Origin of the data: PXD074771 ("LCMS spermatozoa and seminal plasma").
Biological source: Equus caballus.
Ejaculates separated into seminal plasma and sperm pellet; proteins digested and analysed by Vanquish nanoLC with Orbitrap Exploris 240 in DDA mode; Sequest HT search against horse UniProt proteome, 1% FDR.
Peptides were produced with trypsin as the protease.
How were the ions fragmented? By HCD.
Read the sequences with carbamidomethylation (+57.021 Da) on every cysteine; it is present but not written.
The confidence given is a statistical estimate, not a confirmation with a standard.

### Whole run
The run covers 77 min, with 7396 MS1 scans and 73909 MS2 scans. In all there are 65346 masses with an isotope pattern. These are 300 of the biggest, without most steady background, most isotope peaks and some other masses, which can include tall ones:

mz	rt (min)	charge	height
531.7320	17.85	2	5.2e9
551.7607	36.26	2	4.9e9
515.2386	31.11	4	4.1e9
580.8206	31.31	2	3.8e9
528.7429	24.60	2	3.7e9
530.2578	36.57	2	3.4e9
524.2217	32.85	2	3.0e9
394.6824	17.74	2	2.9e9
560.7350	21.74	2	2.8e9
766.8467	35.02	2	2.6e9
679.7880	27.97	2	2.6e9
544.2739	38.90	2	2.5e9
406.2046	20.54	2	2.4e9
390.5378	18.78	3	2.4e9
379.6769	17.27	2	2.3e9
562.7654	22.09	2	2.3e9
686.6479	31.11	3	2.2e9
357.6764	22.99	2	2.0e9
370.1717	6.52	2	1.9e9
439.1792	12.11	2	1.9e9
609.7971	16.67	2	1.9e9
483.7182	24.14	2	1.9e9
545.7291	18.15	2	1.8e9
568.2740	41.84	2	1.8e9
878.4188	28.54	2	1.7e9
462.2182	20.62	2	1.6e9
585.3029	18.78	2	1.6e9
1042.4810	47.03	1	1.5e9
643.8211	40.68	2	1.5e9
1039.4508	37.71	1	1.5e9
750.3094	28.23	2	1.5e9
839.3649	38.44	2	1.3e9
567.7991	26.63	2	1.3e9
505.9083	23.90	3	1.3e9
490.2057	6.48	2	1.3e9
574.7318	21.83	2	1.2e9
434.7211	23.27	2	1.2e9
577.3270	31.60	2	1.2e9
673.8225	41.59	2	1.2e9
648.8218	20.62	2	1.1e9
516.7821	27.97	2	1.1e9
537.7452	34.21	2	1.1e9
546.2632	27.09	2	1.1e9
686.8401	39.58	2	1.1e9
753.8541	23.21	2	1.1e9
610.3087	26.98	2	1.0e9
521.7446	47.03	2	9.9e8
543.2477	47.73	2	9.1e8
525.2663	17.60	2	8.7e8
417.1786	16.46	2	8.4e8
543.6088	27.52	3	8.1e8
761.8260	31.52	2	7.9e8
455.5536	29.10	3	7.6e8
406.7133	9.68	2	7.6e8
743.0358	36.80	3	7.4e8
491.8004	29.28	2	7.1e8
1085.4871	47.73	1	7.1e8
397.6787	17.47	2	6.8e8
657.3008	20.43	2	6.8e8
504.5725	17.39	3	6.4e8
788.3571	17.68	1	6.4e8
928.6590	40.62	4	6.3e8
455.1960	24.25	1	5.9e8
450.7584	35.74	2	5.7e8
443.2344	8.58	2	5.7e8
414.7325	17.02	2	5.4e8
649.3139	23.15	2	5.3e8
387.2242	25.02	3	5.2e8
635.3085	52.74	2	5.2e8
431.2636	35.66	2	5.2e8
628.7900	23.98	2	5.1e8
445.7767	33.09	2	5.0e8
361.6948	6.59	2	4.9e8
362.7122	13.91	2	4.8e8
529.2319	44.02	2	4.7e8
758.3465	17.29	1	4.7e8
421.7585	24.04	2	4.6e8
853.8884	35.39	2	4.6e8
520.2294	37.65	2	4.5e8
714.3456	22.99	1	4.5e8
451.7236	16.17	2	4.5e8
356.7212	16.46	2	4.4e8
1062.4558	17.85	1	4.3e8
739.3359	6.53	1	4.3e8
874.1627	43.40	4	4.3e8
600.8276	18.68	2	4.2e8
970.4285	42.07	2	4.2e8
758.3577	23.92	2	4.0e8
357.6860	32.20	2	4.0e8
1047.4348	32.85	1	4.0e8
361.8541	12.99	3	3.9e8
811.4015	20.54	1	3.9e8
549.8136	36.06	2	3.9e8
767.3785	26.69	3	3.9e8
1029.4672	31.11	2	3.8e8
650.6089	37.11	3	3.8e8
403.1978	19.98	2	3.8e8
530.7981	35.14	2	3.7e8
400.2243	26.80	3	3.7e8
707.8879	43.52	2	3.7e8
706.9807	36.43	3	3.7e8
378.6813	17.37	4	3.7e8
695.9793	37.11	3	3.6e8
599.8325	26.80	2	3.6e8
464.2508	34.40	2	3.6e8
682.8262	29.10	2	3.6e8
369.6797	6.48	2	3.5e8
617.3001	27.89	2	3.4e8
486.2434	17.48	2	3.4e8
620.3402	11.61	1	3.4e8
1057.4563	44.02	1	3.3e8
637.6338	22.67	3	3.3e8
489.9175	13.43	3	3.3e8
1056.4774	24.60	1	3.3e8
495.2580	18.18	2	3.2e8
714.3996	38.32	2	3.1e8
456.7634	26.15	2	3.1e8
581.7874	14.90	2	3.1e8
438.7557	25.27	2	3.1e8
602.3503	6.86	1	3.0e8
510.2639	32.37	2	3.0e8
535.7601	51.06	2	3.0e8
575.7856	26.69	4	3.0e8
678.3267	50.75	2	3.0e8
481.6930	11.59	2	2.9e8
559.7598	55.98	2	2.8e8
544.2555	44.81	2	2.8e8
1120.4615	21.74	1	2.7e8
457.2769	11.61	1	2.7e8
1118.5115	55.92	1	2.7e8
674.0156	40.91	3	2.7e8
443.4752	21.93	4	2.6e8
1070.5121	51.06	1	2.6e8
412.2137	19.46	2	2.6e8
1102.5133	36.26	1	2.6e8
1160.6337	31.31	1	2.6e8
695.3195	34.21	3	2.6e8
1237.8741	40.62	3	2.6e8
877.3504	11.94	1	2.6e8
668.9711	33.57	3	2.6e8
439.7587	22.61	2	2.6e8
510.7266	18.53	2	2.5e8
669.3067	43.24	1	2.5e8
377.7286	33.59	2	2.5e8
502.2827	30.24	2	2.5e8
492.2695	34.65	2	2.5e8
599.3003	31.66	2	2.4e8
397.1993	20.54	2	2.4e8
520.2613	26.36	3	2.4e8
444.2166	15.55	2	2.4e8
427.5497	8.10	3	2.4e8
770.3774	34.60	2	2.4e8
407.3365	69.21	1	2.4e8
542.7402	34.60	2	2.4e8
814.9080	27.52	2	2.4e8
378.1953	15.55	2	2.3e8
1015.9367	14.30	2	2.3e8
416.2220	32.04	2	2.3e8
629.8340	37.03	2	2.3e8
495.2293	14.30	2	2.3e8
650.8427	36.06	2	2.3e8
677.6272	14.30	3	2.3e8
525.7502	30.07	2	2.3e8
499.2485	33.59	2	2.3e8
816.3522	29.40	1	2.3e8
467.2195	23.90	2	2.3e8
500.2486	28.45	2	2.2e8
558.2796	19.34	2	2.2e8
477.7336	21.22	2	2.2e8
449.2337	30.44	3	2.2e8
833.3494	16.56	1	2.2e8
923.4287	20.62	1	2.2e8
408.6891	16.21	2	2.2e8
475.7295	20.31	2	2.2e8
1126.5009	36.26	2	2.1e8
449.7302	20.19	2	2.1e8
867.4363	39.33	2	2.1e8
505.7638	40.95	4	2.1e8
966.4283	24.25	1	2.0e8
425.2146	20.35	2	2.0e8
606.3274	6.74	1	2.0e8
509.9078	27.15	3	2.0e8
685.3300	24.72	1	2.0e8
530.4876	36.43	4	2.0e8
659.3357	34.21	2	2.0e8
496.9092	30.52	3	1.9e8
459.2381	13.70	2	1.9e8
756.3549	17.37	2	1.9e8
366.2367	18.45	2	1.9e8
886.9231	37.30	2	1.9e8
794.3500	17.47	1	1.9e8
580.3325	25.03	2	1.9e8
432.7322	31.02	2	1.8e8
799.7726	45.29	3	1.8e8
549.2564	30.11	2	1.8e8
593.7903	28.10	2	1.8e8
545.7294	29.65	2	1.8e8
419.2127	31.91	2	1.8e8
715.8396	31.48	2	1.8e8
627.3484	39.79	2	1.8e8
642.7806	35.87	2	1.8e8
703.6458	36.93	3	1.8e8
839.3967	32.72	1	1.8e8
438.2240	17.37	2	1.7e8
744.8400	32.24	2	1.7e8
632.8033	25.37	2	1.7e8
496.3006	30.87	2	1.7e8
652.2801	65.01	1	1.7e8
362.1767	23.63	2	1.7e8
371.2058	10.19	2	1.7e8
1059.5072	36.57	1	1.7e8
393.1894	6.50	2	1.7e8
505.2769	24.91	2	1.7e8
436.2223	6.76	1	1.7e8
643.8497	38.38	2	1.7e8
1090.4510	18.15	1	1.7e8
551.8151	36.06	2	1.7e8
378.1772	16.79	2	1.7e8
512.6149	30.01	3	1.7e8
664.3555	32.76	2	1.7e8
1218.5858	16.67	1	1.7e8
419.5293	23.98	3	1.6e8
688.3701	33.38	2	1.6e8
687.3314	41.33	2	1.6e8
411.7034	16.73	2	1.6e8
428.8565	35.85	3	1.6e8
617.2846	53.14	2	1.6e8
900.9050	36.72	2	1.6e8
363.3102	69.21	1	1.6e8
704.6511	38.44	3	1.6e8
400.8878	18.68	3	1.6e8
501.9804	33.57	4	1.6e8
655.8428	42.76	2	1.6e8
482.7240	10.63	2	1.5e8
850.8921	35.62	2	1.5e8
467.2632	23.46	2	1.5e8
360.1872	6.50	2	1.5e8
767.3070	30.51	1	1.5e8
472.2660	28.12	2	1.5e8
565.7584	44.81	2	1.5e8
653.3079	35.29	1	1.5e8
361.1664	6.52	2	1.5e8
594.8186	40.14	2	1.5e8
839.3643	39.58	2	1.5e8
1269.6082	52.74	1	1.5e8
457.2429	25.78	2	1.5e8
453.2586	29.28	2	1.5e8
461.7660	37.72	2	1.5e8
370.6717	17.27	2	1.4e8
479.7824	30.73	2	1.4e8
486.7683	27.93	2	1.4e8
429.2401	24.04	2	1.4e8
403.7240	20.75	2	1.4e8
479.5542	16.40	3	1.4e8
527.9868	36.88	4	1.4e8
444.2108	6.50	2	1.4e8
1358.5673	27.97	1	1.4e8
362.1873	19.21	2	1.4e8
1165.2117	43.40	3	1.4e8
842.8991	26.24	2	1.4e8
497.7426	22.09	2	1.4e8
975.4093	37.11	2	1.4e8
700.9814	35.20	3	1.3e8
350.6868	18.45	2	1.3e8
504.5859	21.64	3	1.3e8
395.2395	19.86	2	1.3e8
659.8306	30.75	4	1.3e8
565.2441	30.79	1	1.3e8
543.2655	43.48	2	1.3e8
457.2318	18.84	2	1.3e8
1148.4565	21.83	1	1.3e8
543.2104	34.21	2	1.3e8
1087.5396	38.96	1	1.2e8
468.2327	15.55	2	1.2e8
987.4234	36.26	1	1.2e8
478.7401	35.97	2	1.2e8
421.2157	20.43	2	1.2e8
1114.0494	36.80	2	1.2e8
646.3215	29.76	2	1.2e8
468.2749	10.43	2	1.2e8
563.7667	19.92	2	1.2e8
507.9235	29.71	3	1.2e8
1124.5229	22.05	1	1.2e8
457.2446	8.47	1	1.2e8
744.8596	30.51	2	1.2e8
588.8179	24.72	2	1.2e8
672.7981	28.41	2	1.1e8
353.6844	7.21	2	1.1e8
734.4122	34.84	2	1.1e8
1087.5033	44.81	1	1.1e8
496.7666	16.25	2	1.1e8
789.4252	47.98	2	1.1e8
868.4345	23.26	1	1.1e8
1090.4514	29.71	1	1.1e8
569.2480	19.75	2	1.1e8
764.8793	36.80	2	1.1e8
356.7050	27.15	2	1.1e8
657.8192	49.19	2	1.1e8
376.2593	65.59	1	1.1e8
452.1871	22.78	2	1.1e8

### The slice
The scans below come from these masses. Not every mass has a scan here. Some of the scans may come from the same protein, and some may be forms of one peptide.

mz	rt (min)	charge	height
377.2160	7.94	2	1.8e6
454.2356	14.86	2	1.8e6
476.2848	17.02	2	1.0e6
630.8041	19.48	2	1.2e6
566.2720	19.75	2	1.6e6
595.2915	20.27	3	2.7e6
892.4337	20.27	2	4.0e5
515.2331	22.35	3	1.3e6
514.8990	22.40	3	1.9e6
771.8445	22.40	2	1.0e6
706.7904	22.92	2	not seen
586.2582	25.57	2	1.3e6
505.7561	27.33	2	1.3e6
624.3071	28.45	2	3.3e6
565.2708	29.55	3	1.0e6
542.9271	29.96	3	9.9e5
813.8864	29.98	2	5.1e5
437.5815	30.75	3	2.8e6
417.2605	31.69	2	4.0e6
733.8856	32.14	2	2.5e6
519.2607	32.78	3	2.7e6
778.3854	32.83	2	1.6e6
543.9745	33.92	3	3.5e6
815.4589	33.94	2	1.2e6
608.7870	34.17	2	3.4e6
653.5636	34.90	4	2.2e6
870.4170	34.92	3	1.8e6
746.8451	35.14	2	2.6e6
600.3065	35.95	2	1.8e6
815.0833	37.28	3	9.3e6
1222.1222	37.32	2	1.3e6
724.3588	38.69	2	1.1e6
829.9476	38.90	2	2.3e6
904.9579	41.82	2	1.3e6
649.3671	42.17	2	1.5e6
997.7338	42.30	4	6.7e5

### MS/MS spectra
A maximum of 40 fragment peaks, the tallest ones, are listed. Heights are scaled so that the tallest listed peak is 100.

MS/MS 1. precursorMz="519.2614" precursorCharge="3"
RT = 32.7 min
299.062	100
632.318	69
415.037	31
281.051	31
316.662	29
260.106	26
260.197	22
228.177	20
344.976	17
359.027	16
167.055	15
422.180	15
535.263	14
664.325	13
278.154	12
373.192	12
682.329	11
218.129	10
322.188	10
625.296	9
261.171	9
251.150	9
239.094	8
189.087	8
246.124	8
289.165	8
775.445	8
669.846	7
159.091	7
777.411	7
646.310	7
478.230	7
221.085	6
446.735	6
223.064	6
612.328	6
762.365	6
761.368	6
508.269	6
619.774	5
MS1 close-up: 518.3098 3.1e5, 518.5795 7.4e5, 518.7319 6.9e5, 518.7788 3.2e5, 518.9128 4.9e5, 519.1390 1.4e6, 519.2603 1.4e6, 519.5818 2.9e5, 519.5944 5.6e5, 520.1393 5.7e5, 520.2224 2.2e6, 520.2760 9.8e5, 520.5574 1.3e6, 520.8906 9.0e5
Annotation: 422.180 -> y3, 535.263 -> y4, 632.318 -> y5, 316.662 -> y5^2+, 761.368 -> y6, 251.150 -> b2, 322.188 -> b3, 508.269 -> b4, 682.329 -> b6, 664.325 -> b6-H2O, 777.411 -> b7-H2O, 159.091 -> imm W
Likeliest peptide: LHAWSSLEPLCSR [confident]
Protein: Beta-mannosidase (MANBA, A0A9L0TSA5)

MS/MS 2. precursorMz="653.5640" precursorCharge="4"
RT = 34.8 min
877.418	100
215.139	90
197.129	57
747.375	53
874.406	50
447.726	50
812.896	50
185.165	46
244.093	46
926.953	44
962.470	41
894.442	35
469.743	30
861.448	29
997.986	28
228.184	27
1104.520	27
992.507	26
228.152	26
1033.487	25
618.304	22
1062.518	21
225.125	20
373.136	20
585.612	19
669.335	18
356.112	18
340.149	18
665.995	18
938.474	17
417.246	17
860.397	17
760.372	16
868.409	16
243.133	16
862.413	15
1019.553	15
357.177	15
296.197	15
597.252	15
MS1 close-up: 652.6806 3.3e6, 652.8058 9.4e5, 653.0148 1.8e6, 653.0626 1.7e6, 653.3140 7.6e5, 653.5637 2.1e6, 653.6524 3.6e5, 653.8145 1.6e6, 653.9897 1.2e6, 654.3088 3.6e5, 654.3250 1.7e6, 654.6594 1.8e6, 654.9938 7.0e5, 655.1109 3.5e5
Annotation: 417.246 -> y3, 669.335 -> y5, 894.442 -> y7, 447.726 -> y7^2+, 747.375 -> y12^2+, 812.896 -> y13^2+, 877.418 -> y14^2+, 926.953 -> y15^2+, 618.304 -> y15^3+, 962.470 -> y16^2+, 997.986 -> y17^2+, 1062.518 -> y18^2+, 243.133 -> b2, 868.409 -> y14-H2O^2+, 225.125 -> b2-H2O, 340.149 -> b3-H2O, 597.252 -> b5-H2O, 215.139 -> a2, 244.093 -> int(DQ), 357.177 -> int(IDQ), 373.136 -> int(DQE)
Likeliest peptide: EIDQEAAVEMSQLRDPQHDLER isolated at M+2 [confident]
Protein: Cytochrome b-c1 complex subunit Rieske, mitochondrial (UQCRFS1, F6QGE9)

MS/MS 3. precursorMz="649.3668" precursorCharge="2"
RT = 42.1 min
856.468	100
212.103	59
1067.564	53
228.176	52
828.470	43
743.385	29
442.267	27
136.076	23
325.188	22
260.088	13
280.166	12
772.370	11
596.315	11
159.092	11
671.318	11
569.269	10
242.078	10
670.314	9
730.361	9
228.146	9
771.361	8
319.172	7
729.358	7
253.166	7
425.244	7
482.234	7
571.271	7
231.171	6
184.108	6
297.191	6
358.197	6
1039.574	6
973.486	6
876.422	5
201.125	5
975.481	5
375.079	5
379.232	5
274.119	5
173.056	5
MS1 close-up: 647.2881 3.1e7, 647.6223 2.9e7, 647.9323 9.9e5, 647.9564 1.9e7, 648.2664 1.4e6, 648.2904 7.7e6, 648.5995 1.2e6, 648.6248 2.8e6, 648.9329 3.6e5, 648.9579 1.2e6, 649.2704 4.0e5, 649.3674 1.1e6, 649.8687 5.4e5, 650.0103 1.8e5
Annotation: 231.171 -> y2, 442.267 -> y4, 596.315 -> b5, 743.385 -> b6, 856.468 -> b7, 1067.564 -> b9, 425.244 -> y4-NH3, 253.166 -> b2-NH3, 828.470 -> a7, 1039.574 -> a9, 325.188 -> int(IPN)
Likeliest peptide: IRPNDFIPNIV [fairly confident]
Protein: Fibrinogen-like protein 1 (FGL1, A0A9L0SWS5)

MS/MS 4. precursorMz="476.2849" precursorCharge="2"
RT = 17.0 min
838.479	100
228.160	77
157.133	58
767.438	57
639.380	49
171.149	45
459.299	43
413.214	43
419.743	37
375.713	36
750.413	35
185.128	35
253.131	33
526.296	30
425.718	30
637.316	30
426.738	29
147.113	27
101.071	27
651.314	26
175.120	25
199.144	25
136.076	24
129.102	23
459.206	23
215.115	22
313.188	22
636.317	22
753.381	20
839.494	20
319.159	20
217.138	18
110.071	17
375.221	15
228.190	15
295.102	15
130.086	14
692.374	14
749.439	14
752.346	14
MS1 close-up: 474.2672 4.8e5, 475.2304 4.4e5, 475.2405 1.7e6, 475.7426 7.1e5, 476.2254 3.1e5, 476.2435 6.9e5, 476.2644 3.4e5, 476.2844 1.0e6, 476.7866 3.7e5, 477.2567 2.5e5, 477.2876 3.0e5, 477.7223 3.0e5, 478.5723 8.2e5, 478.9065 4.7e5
Annotation: 147.113 -> y1, 413.214 -> y3, 526.296 -> y4, 639.380 -> y5, 767.438 -> y6, 838.479 -> y7, 419.743 -> y7^2+, 185.128 -> b2, 313.188 -> b3, 129.102 -> y1-H2O, 130.086 -> y1-NH3, 749.439 -> y6-H2O, 750.413 -> y6-NH3, 375.221 -> y6-H2O^2+, 375.713 -> y6-NH3^2+, 157.133 -> a2, 101.071 -> imm Q, 110.071 -> imm H
Likeliest peptide: IAQLLHEK [confident]
Protein: Fibrinogen-like protein 1 (FGL1, A0A9L0SWS5)

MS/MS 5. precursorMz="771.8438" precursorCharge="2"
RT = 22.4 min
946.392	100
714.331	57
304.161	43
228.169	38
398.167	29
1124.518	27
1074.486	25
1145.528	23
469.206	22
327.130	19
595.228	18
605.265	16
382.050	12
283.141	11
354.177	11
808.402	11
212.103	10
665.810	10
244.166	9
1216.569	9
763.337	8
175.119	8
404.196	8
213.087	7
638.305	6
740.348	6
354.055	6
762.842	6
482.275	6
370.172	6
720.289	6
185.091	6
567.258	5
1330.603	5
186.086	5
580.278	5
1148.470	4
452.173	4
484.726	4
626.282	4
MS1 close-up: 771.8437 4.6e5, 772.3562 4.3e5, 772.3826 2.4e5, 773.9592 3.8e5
Annotation: 175.119 -> y1, 304.161 -> y2, 605.265 -> y4, 720.289 -> y5, 946.392 -> y7, 1074.486 -> y8, 1145.528 -> y9, 1216.569 -> y10, 1330.603 -> y11, 665.810 -> y11^2+, 714.331 -> y12^2+, 213.087 -> b2, 327.130 -> b3, 398.167 -> b4, 469.206 -> b5, 1124.518 -> b10, 452.173 -> b5-NH3, 580.278 -> b6-NH3, 185.091 -> a2, 370.172 -> a4, 762.842 -> prec-H2O^2+, 763.337 -> prec-NH3^2+, 186.086 -> int(NA), 212.103 -> int(PN), 283.141 -> int(PNA), 354.177 -> int(PNAA), 482.275 -> int(PNAAK)
Likeliest peptide: DPNAAKPEDWDER [confident]
Protein: Calreticulin (A0A9L0RBQ7)

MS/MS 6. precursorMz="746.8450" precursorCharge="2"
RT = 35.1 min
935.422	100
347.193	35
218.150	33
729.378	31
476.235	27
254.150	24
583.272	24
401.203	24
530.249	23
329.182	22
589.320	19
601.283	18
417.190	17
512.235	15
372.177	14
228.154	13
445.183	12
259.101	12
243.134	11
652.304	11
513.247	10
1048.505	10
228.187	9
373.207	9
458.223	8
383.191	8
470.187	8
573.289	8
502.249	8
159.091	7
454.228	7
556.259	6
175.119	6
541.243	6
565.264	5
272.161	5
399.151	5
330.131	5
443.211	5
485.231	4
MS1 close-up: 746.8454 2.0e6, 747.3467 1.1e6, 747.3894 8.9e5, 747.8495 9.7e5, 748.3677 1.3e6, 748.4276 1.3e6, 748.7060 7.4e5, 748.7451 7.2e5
Annotation: 175.119 -> y1, 652.304 -> y5, 935.422 -> y8, 1048.505 -> y9, 259.101 -> b3, 445.183 -> b4, 541.243 -> b5-NH3, 417.190 -> a4, 159.091 -> imm W
Likeliest peptide: GSNWIPADSFQDR [confident]
Protein: Beta-mannosidase (MANBA, A0A9L0TSA5)

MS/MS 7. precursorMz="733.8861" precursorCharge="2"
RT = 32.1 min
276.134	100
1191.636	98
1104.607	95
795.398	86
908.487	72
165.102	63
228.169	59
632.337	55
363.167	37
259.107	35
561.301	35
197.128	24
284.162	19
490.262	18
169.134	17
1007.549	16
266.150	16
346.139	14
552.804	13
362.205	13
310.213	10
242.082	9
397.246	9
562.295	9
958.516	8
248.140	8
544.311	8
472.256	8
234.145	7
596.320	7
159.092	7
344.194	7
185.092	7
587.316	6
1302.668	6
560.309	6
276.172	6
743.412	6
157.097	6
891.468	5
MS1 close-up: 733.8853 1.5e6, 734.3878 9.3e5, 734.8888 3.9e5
Annotation: 234.145 -> y2, 362.205 -> y3, 490.262 -> y4, 561.301 -> y5, 632.337 -> y6, 795.398 -> y7, 908.487 -> y8, 1007.549 -> y9, 1104.607 -> y10, 552.804 -> y10^2+, 1191.636 -> y11, 596.320 -> y11^2+, 276.134 -> b2, 363.167 -> b3, 344.194 -> y3-H2O, 472.256 -> y4-H2O, 891.468 -> y8-NH3, 587.316 -> y11-H2O^2+, 259.107 -> b2-NH3, 346.139 -> b3-NH3, 248.140 -> a2, 157.097 -> int(SP-CO), 169.134 -> int(PV-CO), 185.092 -> int(SP), 197.128 -> int(PV), 266.150 -> int(SPV-H2O), 284.162 -> int(SPV), 310.213 -> int(PVL), 397.246 -> int(SPVL), 544.311 -> int(PVLYA)
Likeliest peptide: FQSPVLYAAQQSK [confident]
Protein: Beta-mannosidase (MANBA, A0A9L0TSA5)

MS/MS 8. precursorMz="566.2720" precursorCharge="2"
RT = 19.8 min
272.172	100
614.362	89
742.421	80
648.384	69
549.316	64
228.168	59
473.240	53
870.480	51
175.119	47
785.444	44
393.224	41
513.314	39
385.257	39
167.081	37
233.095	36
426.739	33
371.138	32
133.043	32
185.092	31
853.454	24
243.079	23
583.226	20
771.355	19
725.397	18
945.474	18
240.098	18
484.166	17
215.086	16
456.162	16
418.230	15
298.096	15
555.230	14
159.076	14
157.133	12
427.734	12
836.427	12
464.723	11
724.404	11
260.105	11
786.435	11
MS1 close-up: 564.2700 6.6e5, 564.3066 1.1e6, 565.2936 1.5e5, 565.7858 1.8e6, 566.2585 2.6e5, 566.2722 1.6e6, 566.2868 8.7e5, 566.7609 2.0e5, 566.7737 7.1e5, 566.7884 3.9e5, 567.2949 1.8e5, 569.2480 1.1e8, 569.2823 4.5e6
Annotation: 175.119 -> y1, 549.316 -> y4, 648.384 -> y5, 785.444 -> y6, 393.224 -> y6^2+, 945.474 -> y7, 473.240 -> y7^2+, 484.166 -> b4, 583.226 -> b5, 464.723 -> y7-NH3^2+, 159.076 -> a2, 133.043 -> imm C(cam)
Likeliest peptide: GECHVNFIR [confident]
Protein: Beta-mannosidase (MANBA, A0A9L0TSA5)
Likely also present: EMQQTQLPR [z=2] - 272.172 -> y2, 385.257 -> y3, 513.314 -> y4, 614.362 -> y5, 742.421 -> y6, 870.480 -> y7

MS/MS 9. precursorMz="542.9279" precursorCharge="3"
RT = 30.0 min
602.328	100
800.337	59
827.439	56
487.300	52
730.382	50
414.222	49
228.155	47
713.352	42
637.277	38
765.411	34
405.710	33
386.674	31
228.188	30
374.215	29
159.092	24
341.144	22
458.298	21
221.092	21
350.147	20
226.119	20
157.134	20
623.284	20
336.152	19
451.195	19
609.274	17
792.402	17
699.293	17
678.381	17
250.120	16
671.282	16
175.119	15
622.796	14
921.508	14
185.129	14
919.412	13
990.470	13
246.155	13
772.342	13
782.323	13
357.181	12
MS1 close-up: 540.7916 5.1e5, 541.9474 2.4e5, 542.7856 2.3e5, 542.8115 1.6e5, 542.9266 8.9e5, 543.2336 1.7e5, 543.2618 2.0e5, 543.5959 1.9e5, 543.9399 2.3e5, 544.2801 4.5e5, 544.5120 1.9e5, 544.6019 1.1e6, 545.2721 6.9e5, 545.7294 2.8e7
Annotation: 175.119 -> y1, 246.155 -> y2, 374.215 -> y3, 487.300 -> y4, 602.328 -> y5, 730.382 -> y6, 827.439 -> y7, 414.222 -> y7^2+, 451.195 -> b4, 637.277 -> b5, 800.337 -> b6, 713.352 -> y6-NH3, 357.181 -> y6-NH3^2+, 405.710 -> y7-NH3^2+, 782.323 -> b6-H2O, 609.274 -> a5, 772.342 -> a6, 226.119 -> int(PQ), 341.144 -> int(PQD), 350.147 -> int(PDH), 699.293 -> int(PDHWY), 159.092 -> imm W
Likeliest peptide: TPDHWYPQDLQAR [confident]
Protein: glutathione transferase (A0A5F5PNV1)

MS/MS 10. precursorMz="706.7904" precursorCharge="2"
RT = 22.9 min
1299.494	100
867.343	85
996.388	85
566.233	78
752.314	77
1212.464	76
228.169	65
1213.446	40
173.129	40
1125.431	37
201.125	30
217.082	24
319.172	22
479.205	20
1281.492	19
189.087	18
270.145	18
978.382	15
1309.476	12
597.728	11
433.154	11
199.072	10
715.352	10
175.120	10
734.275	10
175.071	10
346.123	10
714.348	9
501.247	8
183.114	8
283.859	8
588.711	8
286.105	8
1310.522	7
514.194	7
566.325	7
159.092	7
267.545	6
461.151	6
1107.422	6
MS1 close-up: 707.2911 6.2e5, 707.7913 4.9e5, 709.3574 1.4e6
Annotation: 175.120 -> y1, 319.172 -> y3, 479.205 -> y4, 566.233 -> y5, 752.314 -> y6, 867.343 -> y7, 996.388 -> y8, 1125.431 -> y9, 1212.464 -> y10, 1299.494 -> y11, 201.125 -> b2, 978.382 -> y8-H2O, 1107.422 -> y9-H2O, 597.728 -> y10-H2O^2+, 1281.492 -> y11-H2O, 183.114 -> b2-H2O, 270.145 -> b3-H2O, 173.129 -> a2, 175.071 -> int(SS), 189.087 -> int(SE-CO), 199.072 -> int(SE-H2O), 217.082 -> int(SE), 346.123 -> int(SEE), 461.151 -> int(SEED), 159.092 -> imm W
Likeliest peptide: ISSEEDWSCGSR [confident]
Protein: Beta-mannosidase (MANBA, A0A9L0TSA5)

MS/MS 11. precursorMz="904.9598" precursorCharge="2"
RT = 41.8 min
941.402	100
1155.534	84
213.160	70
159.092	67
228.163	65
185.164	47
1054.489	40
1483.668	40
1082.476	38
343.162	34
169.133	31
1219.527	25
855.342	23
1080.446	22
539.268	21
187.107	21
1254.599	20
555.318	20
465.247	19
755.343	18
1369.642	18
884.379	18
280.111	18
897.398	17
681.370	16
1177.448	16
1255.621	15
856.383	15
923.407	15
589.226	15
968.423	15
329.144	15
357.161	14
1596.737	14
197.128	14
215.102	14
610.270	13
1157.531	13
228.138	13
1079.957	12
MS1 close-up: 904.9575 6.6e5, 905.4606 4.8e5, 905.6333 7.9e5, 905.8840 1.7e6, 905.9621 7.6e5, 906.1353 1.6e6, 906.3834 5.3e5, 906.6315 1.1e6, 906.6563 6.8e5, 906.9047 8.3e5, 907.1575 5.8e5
Annotation: 539.268 -> y4, 755.343 -> y6, 884.379 -> y7, 941.402 -> y8, 1054.489 -> y9, 1155.534 -> y10, 1254.599 -> y11, 1369.642 -> y12, 1483.668 -> y13, 1596.737 -> y14, 213.160 -> b2, 555.318 -> b5, 923.407 -> y8-H2O, 185.164 -> a2, 187.107 -> int(DV-CO), 215.102 -> int(DV), 329.144 -> int(NDV), 343.162 -> int(LND)
Likeliest peptide: VLLNDVTIGETDNMFK [confident]
Protein: Beta-mannosidase (MANBA, A0A9L0TSA5)

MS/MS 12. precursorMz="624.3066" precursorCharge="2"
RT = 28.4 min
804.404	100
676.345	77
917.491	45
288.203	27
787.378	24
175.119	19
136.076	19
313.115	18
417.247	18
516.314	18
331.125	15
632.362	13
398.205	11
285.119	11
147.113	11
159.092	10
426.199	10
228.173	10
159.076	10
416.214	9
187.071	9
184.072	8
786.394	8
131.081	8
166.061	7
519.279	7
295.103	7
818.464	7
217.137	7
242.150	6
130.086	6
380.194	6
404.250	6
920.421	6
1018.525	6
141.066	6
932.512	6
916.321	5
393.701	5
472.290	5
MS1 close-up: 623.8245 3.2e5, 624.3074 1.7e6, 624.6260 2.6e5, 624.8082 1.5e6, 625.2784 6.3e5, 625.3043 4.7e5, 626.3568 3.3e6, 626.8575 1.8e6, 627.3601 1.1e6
Annotation: 147.113 -> y1, 404.250 -> y4, 519.279 -> y5, 632.362 -> y6, 818.464 -> y8, 932.512 -> y9, 187.071 -> b2, 130.086 -> y1-NH3, 159.076 -> a2
Likeliest peptide: GEENSVIDLGSK [fairly confident]
Protein: Fibrinogen-like protein 1 (FGL1, A0A9L0SWS5)

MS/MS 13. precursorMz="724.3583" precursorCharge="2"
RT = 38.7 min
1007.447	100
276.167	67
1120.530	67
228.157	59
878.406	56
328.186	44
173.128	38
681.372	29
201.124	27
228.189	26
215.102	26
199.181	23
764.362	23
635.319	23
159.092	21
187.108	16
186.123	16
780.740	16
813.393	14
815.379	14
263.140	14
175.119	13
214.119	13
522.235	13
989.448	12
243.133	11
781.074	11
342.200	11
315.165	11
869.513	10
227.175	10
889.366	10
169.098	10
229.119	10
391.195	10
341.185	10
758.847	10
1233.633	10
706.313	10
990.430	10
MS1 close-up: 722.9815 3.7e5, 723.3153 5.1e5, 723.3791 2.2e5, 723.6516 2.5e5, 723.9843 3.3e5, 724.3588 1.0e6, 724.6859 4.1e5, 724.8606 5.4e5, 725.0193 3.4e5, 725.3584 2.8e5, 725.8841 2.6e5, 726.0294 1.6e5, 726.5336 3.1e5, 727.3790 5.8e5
Annotation: 175.119 -> y1, 276.167 -> y2, 391.195 -> y3, 522.235 -> y4, 635.319 -> y5, 764.362 -> y6, 878.406 -> y7, 1007.447 -> y8, 1120.530 -> y9, 215.102 -> b2, 328.186 -> b3, 813.393 -> b7, 187.108 -> a2, 199.181 -> int(IL-CO), 201.124 -> int(DI-CO), 227.175 -> int(IL), 229.119 -> int(DI), 243.133 -> int(LE), 342.200 -> int(DIL)
Likeliest peptide: VDILENEIMDTR [confident]
Protein: Glutathione S-transferase (F6Z2I7)

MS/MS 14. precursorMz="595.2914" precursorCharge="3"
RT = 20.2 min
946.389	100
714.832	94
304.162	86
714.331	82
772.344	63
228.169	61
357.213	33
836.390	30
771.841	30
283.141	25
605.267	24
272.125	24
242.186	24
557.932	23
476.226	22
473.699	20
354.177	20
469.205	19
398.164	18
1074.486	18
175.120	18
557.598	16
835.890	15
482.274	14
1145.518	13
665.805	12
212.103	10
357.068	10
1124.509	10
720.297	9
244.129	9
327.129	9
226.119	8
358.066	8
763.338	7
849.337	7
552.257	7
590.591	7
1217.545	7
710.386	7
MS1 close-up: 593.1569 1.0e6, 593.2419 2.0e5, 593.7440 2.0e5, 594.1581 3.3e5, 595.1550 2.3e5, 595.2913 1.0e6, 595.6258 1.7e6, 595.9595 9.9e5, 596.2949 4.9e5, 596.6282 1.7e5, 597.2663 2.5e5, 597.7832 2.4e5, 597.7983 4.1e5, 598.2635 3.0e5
Compared with scan 5, the neutral mass is about 241.18 Da heavier. Recurring here: scan 5's y2, y4, y5, y7, y8, y9, y11^2+ and y12^2+. Shifted by that mass: scan 5's b5 to 710.386 (b7 here).
Annotation: 175.120 -> y1, 304.162 -> y2, 605.267 -> y4, 720.297 -> y5, 849.337 -> y6, 946.389 -> y7, 473.699 -> y7^2+, 1074.486 -> y8, 1145.518 -> y9, 665.805 -> y11^2+, 714.331 -> y12^2+, 771.841 -> y13^2+, 835.890 -> y14^2+, 557.598 -> y14^3+, 242.186 -> b2, 357.213 -> b3, 710.386 -> b7, 763.338 -> y13-NH3^2+, 212.103 -> int(PN), 244.129 -> int(KD), 283.141 -> int(PNA), 327.129 -> int(DPN), 354.177 -> int(PNAA), 398.164 -> int(DPNA), 482.274 -> int(PNAAK), 557.932 -> y14^3+ isotope, 714.832 -> y12^2+ isotope, 836.390 -> y14^2+ isotope
Likeliest peptide: IKDPNAAKPEDWDER [confident]
Protein: Calreticulin (A0A9L0RBQ7)

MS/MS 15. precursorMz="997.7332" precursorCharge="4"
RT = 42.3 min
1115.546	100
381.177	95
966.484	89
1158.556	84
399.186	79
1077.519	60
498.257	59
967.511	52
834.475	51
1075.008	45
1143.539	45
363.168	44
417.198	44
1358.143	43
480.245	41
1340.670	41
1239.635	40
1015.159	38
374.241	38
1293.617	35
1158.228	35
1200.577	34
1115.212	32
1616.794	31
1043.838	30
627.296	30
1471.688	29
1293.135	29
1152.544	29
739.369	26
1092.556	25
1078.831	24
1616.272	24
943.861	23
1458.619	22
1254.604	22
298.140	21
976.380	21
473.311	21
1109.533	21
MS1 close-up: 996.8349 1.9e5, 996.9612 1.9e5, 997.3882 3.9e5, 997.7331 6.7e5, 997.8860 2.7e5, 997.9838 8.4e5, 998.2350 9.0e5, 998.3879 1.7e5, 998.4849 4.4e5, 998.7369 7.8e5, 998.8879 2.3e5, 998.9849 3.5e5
Annotation: 374.241 -> y3, 473.311 -> y4, 834.475 -> y7, 1092.556 -> y9, 1239.635 -> y10, 1340.670 -> y11, 739.369 -> y12^2+, 966.484 -> y16^2+, 1075.008 -> y18^2+, 1143.539 -> y19^2+, 1293.135 -> y21^2+, 1043.838 -> y26^3+, 1115.212 -> y28^3+, 1158.228 -> y29^3+, 417.198 -> b4, 1077.519 -> b19^2+, 298.140 -> b3-H2O, 399.186 -> b4-H2O, 498.257 -> b5-H2O, 627.296 -> b6-H2O, 1115.546 -> y28^3+ isotope, 1158.556 -> y29^3+ isotope
Likeliest peptide: EVSTVELTSTNLEWLHGCPPPYHTFEEPTYVNLK [fairly confident]
Protein: Cytochrome c oxidase subunit 1 (MT-CO1, P48659)

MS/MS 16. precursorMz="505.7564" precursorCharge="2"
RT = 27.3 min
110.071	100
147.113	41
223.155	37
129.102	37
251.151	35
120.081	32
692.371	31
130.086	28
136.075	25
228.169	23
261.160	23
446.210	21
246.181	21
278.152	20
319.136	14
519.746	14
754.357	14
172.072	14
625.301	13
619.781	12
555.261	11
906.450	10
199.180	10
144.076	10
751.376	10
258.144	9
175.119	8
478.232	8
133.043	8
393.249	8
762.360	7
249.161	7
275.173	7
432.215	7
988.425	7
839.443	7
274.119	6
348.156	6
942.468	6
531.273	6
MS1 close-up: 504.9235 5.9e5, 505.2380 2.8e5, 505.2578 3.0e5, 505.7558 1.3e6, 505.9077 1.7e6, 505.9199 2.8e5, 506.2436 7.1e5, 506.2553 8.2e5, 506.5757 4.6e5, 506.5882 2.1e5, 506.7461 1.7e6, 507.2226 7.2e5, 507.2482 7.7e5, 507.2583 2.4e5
Annotation: 147.113 -> y1, 275.173 -> y2, 261.160 -> y4^2+, 692.371 -> y6, 839.443 -> y7, 172.072 -> b2, 319.136 -> b3, 129.102 -> y1-H2O, 130.086 -> y1-NH3, 258.144 -> y2-NH3, 144.076 -> a2, 120.081 -> imm F
Likeliest peptide: NGFGNFVQK [confident]
Protein: Fibrinogen-like protein 1 (FGL1, A0A9L0SWS5)

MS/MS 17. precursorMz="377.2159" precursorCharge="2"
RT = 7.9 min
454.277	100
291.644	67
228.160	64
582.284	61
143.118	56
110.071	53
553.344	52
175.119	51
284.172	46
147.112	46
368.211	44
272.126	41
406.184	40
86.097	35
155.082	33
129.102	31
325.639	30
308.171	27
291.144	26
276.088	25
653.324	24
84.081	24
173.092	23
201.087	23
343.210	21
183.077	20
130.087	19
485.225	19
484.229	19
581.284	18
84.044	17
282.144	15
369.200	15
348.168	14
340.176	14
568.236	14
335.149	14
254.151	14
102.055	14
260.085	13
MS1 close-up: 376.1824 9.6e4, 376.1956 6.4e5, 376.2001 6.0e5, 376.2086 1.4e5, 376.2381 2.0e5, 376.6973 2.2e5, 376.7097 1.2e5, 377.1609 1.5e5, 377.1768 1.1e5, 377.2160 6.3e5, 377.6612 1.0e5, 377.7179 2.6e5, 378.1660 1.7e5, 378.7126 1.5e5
Annotation: 147.112 -> y1, 284.172 -> y2, 454.277 -> y4, 553.344 -> y5, 201.087 -> b2, 129.102 -> y1-H2O, 130.087 -> y1-NH3, 183.077 -> b2-H2O, 282.144 -> b3-H2O, 102.055 -> a1, 173.092 -> a2, 368.211 -> prec-H2O^2+, 308.171 -> int(GLH), 84.044 -> imm E-H2O, 84.081 -> imm K-NH3, 86.097 -> imm L/I, 110.071 -> imm H
Likeliest peptide: EAVGLHK [fairly confident]
Protein: Beta-mannosidase (MANBA, A0A9L0TSA5)

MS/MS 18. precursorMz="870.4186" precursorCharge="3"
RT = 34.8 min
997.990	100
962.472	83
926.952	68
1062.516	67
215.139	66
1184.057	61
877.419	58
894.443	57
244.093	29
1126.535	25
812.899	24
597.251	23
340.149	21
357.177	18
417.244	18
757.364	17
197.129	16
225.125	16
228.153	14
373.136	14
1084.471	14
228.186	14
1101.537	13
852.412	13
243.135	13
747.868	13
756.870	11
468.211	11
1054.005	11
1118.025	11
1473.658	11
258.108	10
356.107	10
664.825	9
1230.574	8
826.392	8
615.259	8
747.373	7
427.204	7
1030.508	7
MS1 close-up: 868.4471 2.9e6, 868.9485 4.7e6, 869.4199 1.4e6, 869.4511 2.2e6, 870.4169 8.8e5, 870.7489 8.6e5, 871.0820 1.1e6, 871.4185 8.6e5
Annotation: 417.244 -> y3, 894.443 -> y7, 747.373 -> y12^2+, 812.899 -> y13^2+, 877.419 -> y14^2+, 926.952 -> y15^2+, 962.472 -> y16^2+, 997.990 -> y17^2+, 1062.516 -> y18^2+, 1126.535 -> y19^2+, 1184.057 -> y20^2+, 243.135 -> b2, 615.259 -> b5, 1054.005 -> y18-NH3^2+, 1118.025 -> y19-NH3^2+, 225.125 -> b2-H2O, 340.149 -> b3-H2O, 468.211 -> b4-H2O, 597.251 -> b5-H2O, 215.139 -> a2, 244.093 -> int(DQ), 258.108 -> int(QE), 357.177 -> int(IDQ), 373.136 -> int(DQE), 747.868 -> y12^2+ isotope
Likeliest peptide: EIDQEAAVEMSQLRDPQHDLER [fairly confident]
Protein: Cytochrome b-c1 complex subunit Rieske, mitochondrial (UQCRFS1, F6QGE9)

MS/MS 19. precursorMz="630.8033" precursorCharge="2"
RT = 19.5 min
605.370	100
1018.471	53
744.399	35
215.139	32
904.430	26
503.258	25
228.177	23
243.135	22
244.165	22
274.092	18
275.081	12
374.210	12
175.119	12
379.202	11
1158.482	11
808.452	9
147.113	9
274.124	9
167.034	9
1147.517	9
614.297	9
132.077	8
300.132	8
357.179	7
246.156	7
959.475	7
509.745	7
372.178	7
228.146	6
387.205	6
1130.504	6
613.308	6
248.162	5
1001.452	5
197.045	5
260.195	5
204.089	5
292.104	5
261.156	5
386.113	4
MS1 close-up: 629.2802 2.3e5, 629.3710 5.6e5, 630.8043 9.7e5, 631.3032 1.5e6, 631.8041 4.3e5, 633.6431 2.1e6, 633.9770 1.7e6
Annotation: 175.119 -> y1, 246.156 -> y2, 503.258 -> y4, 744.399 -> y6, 904.430 -> y7, 1018.471 -> y8, 509.745 -> y8^2+, 1147.517 -> y9, 243.135 -> b2, 357.179 -> b3, 228.146 -> y2-H2O, 613.308 -> y5-H2O, 1001.452 -> y8-NH3, 215.139 -> a2, 274.124 -> int(CL), 275.081 -> int(NC)
Likeliest peptide: LENCLQEQAR [confident]
Protein: Fibrinogen-like protein 1 (FGL1, A0A9L0SWS5)

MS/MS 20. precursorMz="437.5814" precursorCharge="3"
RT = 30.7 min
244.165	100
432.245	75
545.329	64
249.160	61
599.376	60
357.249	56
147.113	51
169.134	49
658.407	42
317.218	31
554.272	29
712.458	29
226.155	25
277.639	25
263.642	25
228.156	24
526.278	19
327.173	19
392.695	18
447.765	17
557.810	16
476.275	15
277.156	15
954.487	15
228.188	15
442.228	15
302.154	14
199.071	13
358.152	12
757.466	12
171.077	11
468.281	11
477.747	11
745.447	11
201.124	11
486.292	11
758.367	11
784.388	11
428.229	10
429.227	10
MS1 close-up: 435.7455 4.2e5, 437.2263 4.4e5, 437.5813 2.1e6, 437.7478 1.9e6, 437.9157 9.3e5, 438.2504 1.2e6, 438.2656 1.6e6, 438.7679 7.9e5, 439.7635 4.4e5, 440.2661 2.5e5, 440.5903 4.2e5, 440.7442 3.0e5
Annotation: 147.113 -> y1, 244.165 -> y2, 357.249 -> y3, 757.466 -> y7, 447.765 -> y8^2+, 476.275 -> y9^2+, 557.810 -> y10^2+, 554.272 -> b5, 277.639 -> b5^2+, 327.173 -> b6^2+, 784.388 -> b7, 392.695 -> b7^2+, 442.228 -> b8^2+, 954.487 -> b9, 477.747 -> b9^2+, 226.155 -> y2-H2O, 169.134 -> a2, 526.278 -> a5, 302.154 -> int(MVA), 358.152 -> int(YGH)
Likeliest peptide: PVYGHVMVALPK [confident]
Protein: Beta-mannosidase (MANBA, A0A9L0TSA5)

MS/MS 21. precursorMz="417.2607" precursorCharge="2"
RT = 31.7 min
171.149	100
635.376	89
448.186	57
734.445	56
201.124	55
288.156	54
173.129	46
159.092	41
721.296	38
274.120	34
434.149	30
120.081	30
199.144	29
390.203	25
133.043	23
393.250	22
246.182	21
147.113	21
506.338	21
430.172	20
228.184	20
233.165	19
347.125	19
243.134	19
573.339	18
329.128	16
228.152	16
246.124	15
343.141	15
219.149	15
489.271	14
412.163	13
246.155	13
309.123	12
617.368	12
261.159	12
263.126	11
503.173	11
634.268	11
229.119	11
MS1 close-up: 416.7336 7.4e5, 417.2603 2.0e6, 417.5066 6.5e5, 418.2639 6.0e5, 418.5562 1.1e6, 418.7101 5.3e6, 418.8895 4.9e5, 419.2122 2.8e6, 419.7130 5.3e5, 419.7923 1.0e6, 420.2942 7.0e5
Annotation: 147.113 -> y1, 246.182 -> y2, 393.250 -> y3, 506.338 -> y4, 635.376 -> y5, 734.445 -> y6, 199.144 -> b2, 617.368 -> y5-H2O, 171.149 -> a2, 390.203 -> int(ELF), 489.271 -> int(VELF), 120.081 -> imm F
Likeliest peptide: VVELFVK [confident]
Protein: Beta-mannosidase (MANBA, A0A9L0TSA5)

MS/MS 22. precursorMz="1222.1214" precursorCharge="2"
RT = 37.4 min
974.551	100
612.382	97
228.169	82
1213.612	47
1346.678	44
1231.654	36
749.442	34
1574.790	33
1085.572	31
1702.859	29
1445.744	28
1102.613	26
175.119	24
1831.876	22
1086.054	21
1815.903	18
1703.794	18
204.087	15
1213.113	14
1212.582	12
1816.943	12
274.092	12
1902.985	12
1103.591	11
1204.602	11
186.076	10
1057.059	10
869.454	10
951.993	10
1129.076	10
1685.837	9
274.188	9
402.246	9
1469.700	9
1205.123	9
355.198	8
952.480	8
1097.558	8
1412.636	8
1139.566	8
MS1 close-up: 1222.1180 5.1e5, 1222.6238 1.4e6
Annotation: 175.119 -> y1, 274.188 -> y2, 402.246 -> y3, 612.382 -> y5, 749.442 -> y6, 974.551 -> y8, 1102.613 -> y9, 1231.654 -> y10, 1346.678 -> y11, 1445.744 -> y12, 1574.790 -> y13, 1702.859 -> y14, 1815.903 -> y15, 1902.985 -> y16, 951.993 -> y16^2+, 1057.059 -> y18^2+, 1085.572 -> y19^2+, 1129.076 -> y20^2+, 869.454 -> b8, 1097.558 -> b10, 1212.582 -> b11, 1469.700 -> b13, 1831.876 -> b16, 1685.837 -> y14-NH3, 1213.113 -> prec-H2O^2+, 1213.612 -> prec-NH3^2+, 355.198 -> int(SGPL)
Likeliest peptide: WSGPLSLQEVDEQPQHPLQVR [confident]
Protein: Phosphatidylethanolamine-binding protein 1 (PEBP1, A0A9L0SR42)

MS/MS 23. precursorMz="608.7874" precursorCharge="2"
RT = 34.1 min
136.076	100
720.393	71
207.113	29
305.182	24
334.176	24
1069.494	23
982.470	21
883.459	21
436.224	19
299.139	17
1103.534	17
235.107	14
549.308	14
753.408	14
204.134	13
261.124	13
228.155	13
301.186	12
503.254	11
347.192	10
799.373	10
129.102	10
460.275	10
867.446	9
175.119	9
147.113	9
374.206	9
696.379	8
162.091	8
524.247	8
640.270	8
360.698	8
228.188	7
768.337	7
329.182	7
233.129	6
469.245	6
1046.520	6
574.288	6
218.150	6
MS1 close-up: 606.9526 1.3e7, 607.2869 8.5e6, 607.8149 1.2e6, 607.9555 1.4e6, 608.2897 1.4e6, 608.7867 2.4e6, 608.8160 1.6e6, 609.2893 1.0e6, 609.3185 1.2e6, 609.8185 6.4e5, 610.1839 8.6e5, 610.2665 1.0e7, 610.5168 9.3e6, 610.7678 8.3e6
Annotation: 147.113 -> y1, 204.134 -> y2, 305.182 -> y3, 436.224 -> y4, 549.308 -> y5, 696.379 -> y6, 753.408 -> y7, 867.446 -> y8, 982.470 -> y9, 1069.494 -> y10, 235.107 -> b2, 129.102 -> y1-H2O, 207.113 -> a2
Likeliest peptide: FSDNGFLMTGK [confident]
Protein: Beta-mannosidase (MANBA, A0A9L0TSA5)

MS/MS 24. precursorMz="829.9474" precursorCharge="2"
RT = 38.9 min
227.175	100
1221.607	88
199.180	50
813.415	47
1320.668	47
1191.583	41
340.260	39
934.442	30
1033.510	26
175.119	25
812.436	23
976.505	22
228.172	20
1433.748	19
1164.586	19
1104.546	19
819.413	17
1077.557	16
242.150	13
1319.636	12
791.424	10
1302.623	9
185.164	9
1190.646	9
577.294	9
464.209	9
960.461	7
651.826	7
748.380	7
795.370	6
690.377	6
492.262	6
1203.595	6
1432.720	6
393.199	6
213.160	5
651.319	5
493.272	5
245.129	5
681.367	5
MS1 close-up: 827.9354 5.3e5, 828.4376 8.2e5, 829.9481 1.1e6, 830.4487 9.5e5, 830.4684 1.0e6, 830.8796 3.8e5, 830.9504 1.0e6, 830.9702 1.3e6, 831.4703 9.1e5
Annotation: 175.119 -> y1, 748.380 -> y6, 819.413 -> y7, 934.442 -> y8, 1033.510 -> y9, 1104.546 -> y10, 1191.583 -> y11, 1319.636 -> y12, 1432.720 -> y13, 227.175 -> b2, 340.260 -> b3, 651.319 -> y12-H2O^2+, 199.180 -> a2, 242.150 -> int(LQ), 651.826 -> y12-H2O^2+ isotope
Likeliest peptide: LLLQSAVDANMNTLR [confident]
Protein: Beta-mannosidase (MANBA, A0A9L0TSA5)
Likely also present: ILLVGSTGQTLLSSDR [z=2] - 464.209 -> y4, 577.294 -> y5, 690.377 -> y6, 791.424 -> y7, 976.505 -> y9, 1077.557 -> y10, 1164.586 -> y11, 1221.607 -> y12, 1320.668 -> y13

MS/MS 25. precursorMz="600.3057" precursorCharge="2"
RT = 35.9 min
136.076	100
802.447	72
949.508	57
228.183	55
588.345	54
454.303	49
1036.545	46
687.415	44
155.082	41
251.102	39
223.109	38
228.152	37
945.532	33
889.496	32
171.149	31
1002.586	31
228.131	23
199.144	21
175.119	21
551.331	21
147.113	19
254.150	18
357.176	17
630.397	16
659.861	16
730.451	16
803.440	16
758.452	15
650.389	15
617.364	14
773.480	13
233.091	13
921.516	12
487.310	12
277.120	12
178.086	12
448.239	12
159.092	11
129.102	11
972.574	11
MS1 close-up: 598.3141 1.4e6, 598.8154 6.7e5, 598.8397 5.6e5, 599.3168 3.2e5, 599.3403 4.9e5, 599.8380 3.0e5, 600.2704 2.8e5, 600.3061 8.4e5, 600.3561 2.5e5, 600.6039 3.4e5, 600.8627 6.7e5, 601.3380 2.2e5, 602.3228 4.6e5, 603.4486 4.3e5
Annotation: 175.119 -> y1, 588.345 -> y5, 687.415 -> y6, 802.447 -> y7, 949.508 -> y8, 1036.545 -> y9, 251.102 -> b2, 233.091 -> b2-H2O, 223.109 -> a2, 171.149 -> int(VV-CO), 199.144 -> int(VV), 136.076 -> imm Y
Likeliest peptide: YSFDVTNVVR [confident]
Protein: Beta-mannosidase (MANBA, A0A9L0TSA5)

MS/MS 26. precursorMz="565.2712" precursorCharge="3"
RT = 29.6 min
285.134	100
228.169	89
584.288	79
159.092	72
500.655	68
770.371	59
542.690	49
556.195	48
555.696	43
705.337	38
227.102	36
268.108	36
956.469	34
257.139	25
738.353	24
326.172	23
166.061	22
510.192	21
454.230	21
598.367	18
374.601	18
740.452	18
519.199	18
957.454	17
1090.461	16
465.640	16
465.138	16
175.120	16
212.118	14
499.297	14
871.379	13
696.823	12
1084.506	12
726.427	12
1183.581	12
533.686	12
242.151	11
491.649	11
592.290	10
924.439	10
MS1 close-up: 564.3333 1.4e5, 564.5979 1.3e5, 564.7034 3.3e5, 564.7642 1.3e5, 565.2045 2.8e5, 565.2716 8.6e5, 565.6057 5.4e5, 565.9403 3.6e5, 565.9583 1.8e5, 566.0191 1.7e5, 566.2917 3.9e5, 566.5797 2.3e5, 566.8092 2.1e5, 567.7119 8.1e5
Annotation: 175.120 -> y1, 584.288 -> y5, 770.371 -> y6, 1084.506 -> y8, 1183.581 -> y9, 592.290 -> y9^2+, 705.337 -> y11^2+, 285.134 -> b2, 738.353 -> b6, 924.439 -> b7, 696.823 -> y11-NH3^2+, 257.139 -> a2, 326.172 -> int(PEV), 454.230 -> int(PEVQ), 159.092 -> imm W
Likeliest peptide: FHPEVQWWGSHQR [confident]
Protein: Fibrinogen-like protein 1 (FGL1, A0A9L0SWS5)

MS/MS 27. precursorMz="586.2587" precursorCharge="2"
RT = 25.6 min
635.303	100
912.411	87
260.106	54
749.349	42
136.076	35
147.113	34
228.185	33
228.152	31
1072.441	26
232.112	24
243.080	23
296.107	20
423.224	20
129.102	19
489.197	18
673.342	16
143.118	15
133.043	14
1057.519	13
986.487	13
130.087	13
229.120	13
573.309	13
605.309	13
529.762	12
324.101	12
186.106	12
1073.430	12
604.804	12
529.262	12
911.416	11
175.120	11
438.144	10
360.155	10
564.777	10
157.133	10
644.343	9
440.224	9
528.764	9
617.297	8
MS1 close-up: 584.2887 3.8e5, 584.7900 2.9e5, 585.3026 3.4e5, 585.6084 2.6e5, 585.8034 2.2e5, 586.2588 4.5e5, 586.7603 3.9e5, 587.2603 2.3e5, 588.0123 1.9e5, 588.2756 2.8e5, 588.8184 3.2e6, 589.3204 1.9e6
Annotation: 147.113 -> y1, 423.224 -> y3, 635.303 -> y5, 749.349 -> y6, 912.411 -> y7, 1072.441 -> y8, 260.106 -> b2, 129.102 -> y1-H2O, 130.087 -> y1-NH3, 617.297 -> y5-H2O, 232.112 -> a2, 296.107 -> int(CY-CO), 324.101 -> int(CY), 360.155 -> int(PDF), 438.144 -> int(CYN), 489.197 -> int(PDFE), 133.043 -> imm C(cam), 136.076 -> imm Y
Likeliest peptide: VCYNPDFEK [confident]
Protein: a variant or close relative of Glutathione S-transferase (F6Z2I7)

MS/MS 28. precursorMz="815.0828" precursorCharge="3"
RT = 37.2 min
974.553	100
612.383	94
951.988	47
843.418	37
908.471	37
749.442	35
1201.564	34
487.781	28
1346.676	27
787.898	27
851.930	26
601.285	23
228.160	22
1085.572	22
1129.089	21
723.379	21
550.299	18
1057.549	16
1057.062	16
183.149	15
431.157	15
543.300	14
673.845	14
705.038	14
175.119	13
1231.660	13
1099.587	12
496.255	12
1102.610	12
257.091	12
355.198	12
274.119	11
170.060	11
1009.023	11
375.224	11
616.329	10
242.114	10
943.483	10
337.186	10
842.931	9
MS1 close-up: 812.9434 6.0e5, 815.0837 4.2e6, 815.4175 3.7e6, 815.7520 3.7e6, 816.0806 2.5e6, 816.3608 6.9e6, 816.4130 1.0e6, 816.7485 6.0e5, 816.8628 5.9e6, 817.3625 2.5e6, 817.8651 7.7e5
Same neutral mass as scan 22, in a different charge state and at about the same time. Recurring here: scan 22's y8, y9, y10, y11, y16^2+, y18^2+, y19^2+ and y20^2+.
Annotation: 175.119 -> y1, 612.383 -> y5, 749.442 -> y6, 375.224 -> y6^2+, 974.553 -> y8, 487.781 -> y8^2+, 1102.610 -> y9, 1231.660 -> y10, 616.329 -> y10^2+, 1346.676 -> y11, 673.845 -> y11^2+, 723.379 -> y12^2+, 787.898 -> y13^2+, 851.930 -> y14^2+, 908.471 -> y15^2+, 951.988 -> y16^2+, 1057.062 -> y18^2+, 705.038 -> y18^3+, 1085.572 -> y19^2+, 1129.089 -> y20^2+, 274.119 -> b2, 543.300 -> y9-NH3^2+, 842.931 -> y14-H2O^2+, 843.418 -> y14-NH3^2+, 943.483 -> y16-NH3^2+, 242.114 -> int(SGP), 355.198 -> int(SGPL)
Likeliest peptide: WSGPLSLQEVDEQPQHPLQVR [confident]
Protein: Phosphatidylethanolamine-binding protein 1 (PEBP1, A0A9L0SR42)

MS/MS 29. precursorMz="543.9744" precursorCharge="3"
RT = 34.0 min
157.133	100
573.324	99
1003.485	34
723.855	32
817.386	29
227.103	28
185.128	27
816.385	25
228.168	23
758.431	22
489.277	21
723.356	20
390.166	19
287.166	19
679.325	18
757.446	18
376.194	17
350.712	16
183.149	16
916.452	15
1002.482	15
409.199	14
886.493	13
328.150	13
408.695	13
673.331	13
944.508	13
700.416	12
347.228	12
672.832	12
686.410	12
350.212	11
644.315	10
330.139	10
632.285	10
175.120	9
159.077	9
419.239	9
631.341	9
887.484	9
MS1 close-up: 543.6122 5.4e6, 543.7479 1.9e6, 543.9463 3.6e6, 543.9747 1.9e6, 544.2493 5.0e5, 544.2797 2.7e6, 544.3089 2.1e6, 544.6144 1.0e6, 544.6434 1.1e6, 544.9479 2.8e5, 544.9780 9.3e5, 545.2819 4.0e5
Annotation: 347.228 -> y3, 573.324 -> y5, 287.166 -> y5^2+, 686.410 -> y6, 757.446 -> y7, 886.493 -> y8, 631.341 -> b5, 944.508 -> b8, 228.168 -> y2-H2O, 328.150 -> int(PET), 390.166 -> int(PEY)
Likeliest peptide: LKPEYLEALPETVK [fairly confident]
Protein: Glutathione S-transferase (F6Z2I7)
Likely also present: AITGGNLSVHMEFPR [z=3] - 175.120 -> y1, 185.128 -> b2, 419.239 -> y3, 679.325 -> y5, 816.385 -> y6, 1002.482 -> y8

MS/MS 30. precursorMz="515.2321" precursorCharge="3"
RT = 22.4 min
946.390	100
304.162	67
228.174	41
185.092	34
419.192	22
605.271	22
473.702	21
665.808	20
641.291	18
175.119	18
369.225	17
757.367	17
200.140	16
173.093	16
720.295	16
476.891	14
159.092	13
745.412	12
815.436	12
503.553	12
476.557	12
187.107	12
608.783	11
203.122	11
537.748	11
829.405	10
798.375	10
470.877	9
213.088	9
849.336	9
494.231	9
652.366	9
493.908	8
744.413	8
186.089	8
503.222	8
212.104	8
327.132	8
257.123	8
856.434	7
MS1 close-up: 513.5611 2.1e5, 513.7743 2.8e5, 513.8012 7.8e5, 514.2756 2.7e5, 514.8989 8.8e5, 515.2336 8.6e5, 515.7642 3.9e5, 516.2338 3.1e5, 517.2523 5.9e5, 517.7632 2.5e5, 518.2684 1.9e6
Annotation: 175.119 -> y1, 304.162 -> y2, 419.192 -> y3, 605.271 -> y4, 720.295 -> y5, 849.336 -> y6, 946.390 -> y7, 473.702 -> y7^2+, 537.748 -> y8^2+, 608.783 -> y10^2+, 665.808 -> y11^2+, 476.557 -> y12^3+, 213.088 -> b2, 327.132 -> b3, 185.092 -> a2, 186.089 -> int(NA), 200.140 -> int(AK), 212.104 -> int(PN), 257.123 -> int(NAA), 159.092 -> imm W, 476.891 -> y12^3+ isotope
Likeliest peptide: DPNAAKPEDWDER isolated at M+1 [confident]
Protein: Calreticulin (A0A9L0RBQ7)

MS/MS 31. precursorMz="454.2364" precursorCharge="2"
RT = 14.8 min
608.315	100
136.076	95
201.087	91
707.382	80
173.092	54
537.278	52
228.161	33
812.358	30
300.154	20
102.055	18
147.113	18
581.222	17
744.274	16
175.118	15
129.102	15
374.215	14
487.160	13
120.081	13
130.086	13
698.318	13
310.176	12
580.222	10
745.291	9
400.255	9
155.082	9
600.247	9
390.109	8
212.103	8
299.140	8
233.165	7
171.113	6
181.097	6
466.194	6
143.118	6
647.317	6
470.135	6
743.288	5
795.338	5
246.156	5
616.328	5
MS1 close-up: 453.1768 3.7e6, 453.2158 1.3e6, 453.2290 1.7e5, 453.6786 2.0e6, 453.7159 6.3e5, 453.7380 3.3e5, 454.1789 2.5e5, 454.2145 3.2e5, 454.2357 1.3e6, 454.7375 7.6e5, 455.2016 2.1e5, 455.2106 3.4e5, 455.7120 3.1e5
Annotation: 175.118 -> y1, 246.156 -> y2, 374.215 -> y3, 537.278 -> y4, 608.315 -> y5, 707.382 -> y6, 201.087 -> b2, 300.154 -> b3, 173.092 -> a2, 143.118 -> int(VA-CO), 171.113 -> int(VA), 102.055 -> imm E, 136.076 -> imm Y
Likeliest peptide: AEVAYQAR [confident]
Protein: Beta-mannosidase (MANBA, A0A9L0TSA5)

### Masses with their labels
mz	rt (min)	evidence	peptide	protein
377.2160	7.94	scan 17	EAVGLHK	MANBA
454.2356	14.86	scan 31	AEVAYQAR	MANBA
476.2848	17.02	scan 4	IAQLLHEK	FGL1
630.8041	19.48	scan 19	LENCLQEQAR	FGL1
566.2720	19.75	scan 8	GECHVNFIR	MANBA
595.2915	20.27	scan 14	IKDPNAAKPEDWDER	Calreticulin (A0A9L0RBQ7)
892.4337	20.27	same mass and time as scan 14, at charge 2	IKDPNAAKPEDWDER	Calreticulin (A0A9L0RBQ7)
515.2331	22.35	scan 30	DPNAAKPEDWDER isolated at M+1	Calreticulin (A0A9L0RBQ7)
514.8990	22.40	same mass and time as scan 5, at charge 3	DPNAAKPEDWDER	Calreticulin (A0A9L0RBQ7)
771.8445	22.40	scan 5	DPNAAKPEDWDER	Calreticulin (A0A9L0RBQ7)
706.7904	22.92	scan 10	ISSEEDWSCGSR	MANBA
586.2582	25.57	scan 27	VCYNPDFEK	a variant or close relative of Glutathione S-transferase (F6Z2I7)
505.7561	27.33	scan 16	NGFGNFVQK	FGL1
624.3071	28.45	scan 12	GEENSVIDLGSK	FGL1
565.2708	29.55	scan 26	FHPEVQWWGSHQR	FGL1
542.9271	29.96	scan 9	TPDHWYPQDLQAR	glutathione transferase (A0A5F5PNV1)
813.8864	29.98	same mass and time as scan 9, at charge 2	TPDHWYPQDLQAR	glutathione transferase (A0A5F5PNV1)
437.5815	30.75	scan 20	PVYGHVMVALPK	MANBA
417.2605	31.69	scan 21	VVELFVK	MANBA
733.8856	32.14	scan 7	FQSPVLYAAQQSK	MANBA
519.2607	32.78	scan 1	LHAWSSLEPLCSR	MANBA
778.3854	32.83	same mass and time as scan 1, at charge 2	LHAWSSLEPLCSR	MANBA
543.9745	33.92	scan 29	LKPEYLEALPETVK	Glutathione S-transferase (F6Z2I7)
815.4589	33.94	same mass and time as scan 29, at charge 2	LKPEYLEALPETVK	Glutathione S-transferase (F6Z2I7)
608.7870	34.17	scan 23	FSDNGFLMTGK	MANBA
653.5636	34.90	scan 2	EIDQEAAVEMSQLRDPQHDLER isolated at M+2	UQCRFS1
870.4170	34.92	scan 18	EIDQEAAVEMSQLRDPQHDLER	UQCRFS1
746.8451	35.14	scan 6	GSNWIPADSFQDR	MANBA
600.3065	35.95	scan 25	YSFDVTNVVR	MANBA
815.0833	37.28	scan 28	WSGPLSLQEVDEQPQHPLQVR	PEBP1
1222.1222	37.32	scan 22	WSGPLSLQEVDEQPQHPLQVR	PEBP1
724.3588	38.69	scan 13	VDILENEIMDTR	Glutathione S-transferase (F6Z2I7)
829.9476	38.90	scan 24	LLLQSAVDANMNTLR	MANBA
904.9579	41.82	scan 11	VLLNDVTIGETDNMFK	MANBA
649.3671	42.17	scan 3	IRPNDFIPNIV	FGL1
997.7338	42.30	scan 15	EVSTVELTSTNLEWLHGCPPPYHTFEEPTYVNLK	MT-CO1

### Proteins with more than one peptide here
- Scans 1, 6, 7, 8, 10, 11, 17, 20, 21, 23, 24, 25 and 31: 13 peptides of Beta-mannosidase (MANBA, A0A9L0TSA5). These scans cover residues 109-124, 126-135, 144-156, 174-182, 250-261, 278-284, 358-370, 378-392, 438-445, 573-584, 726-738, 799-805 and 843-853 of its 883 residues.
- Scans 3, 4, 12, 16, 19 and 26: 6 peptides of Fibrinogen-like protein 1 (FGL1, A0A9L0SWS5). These scans cover residues 38-47, 66-73, 81-92, 157-165, 234-246 and 317-327 of its 327 residues.
- Scans 5, 14 and 30: 2 peptides of Calreticulin (A0A9L0RBQ7). These scans cover residues 208-222 of its 412 residues.
- Scans 13, 27 and 29: 3 peptides of Glutathione S-transferase (F6Z2I7) or of its close relatives.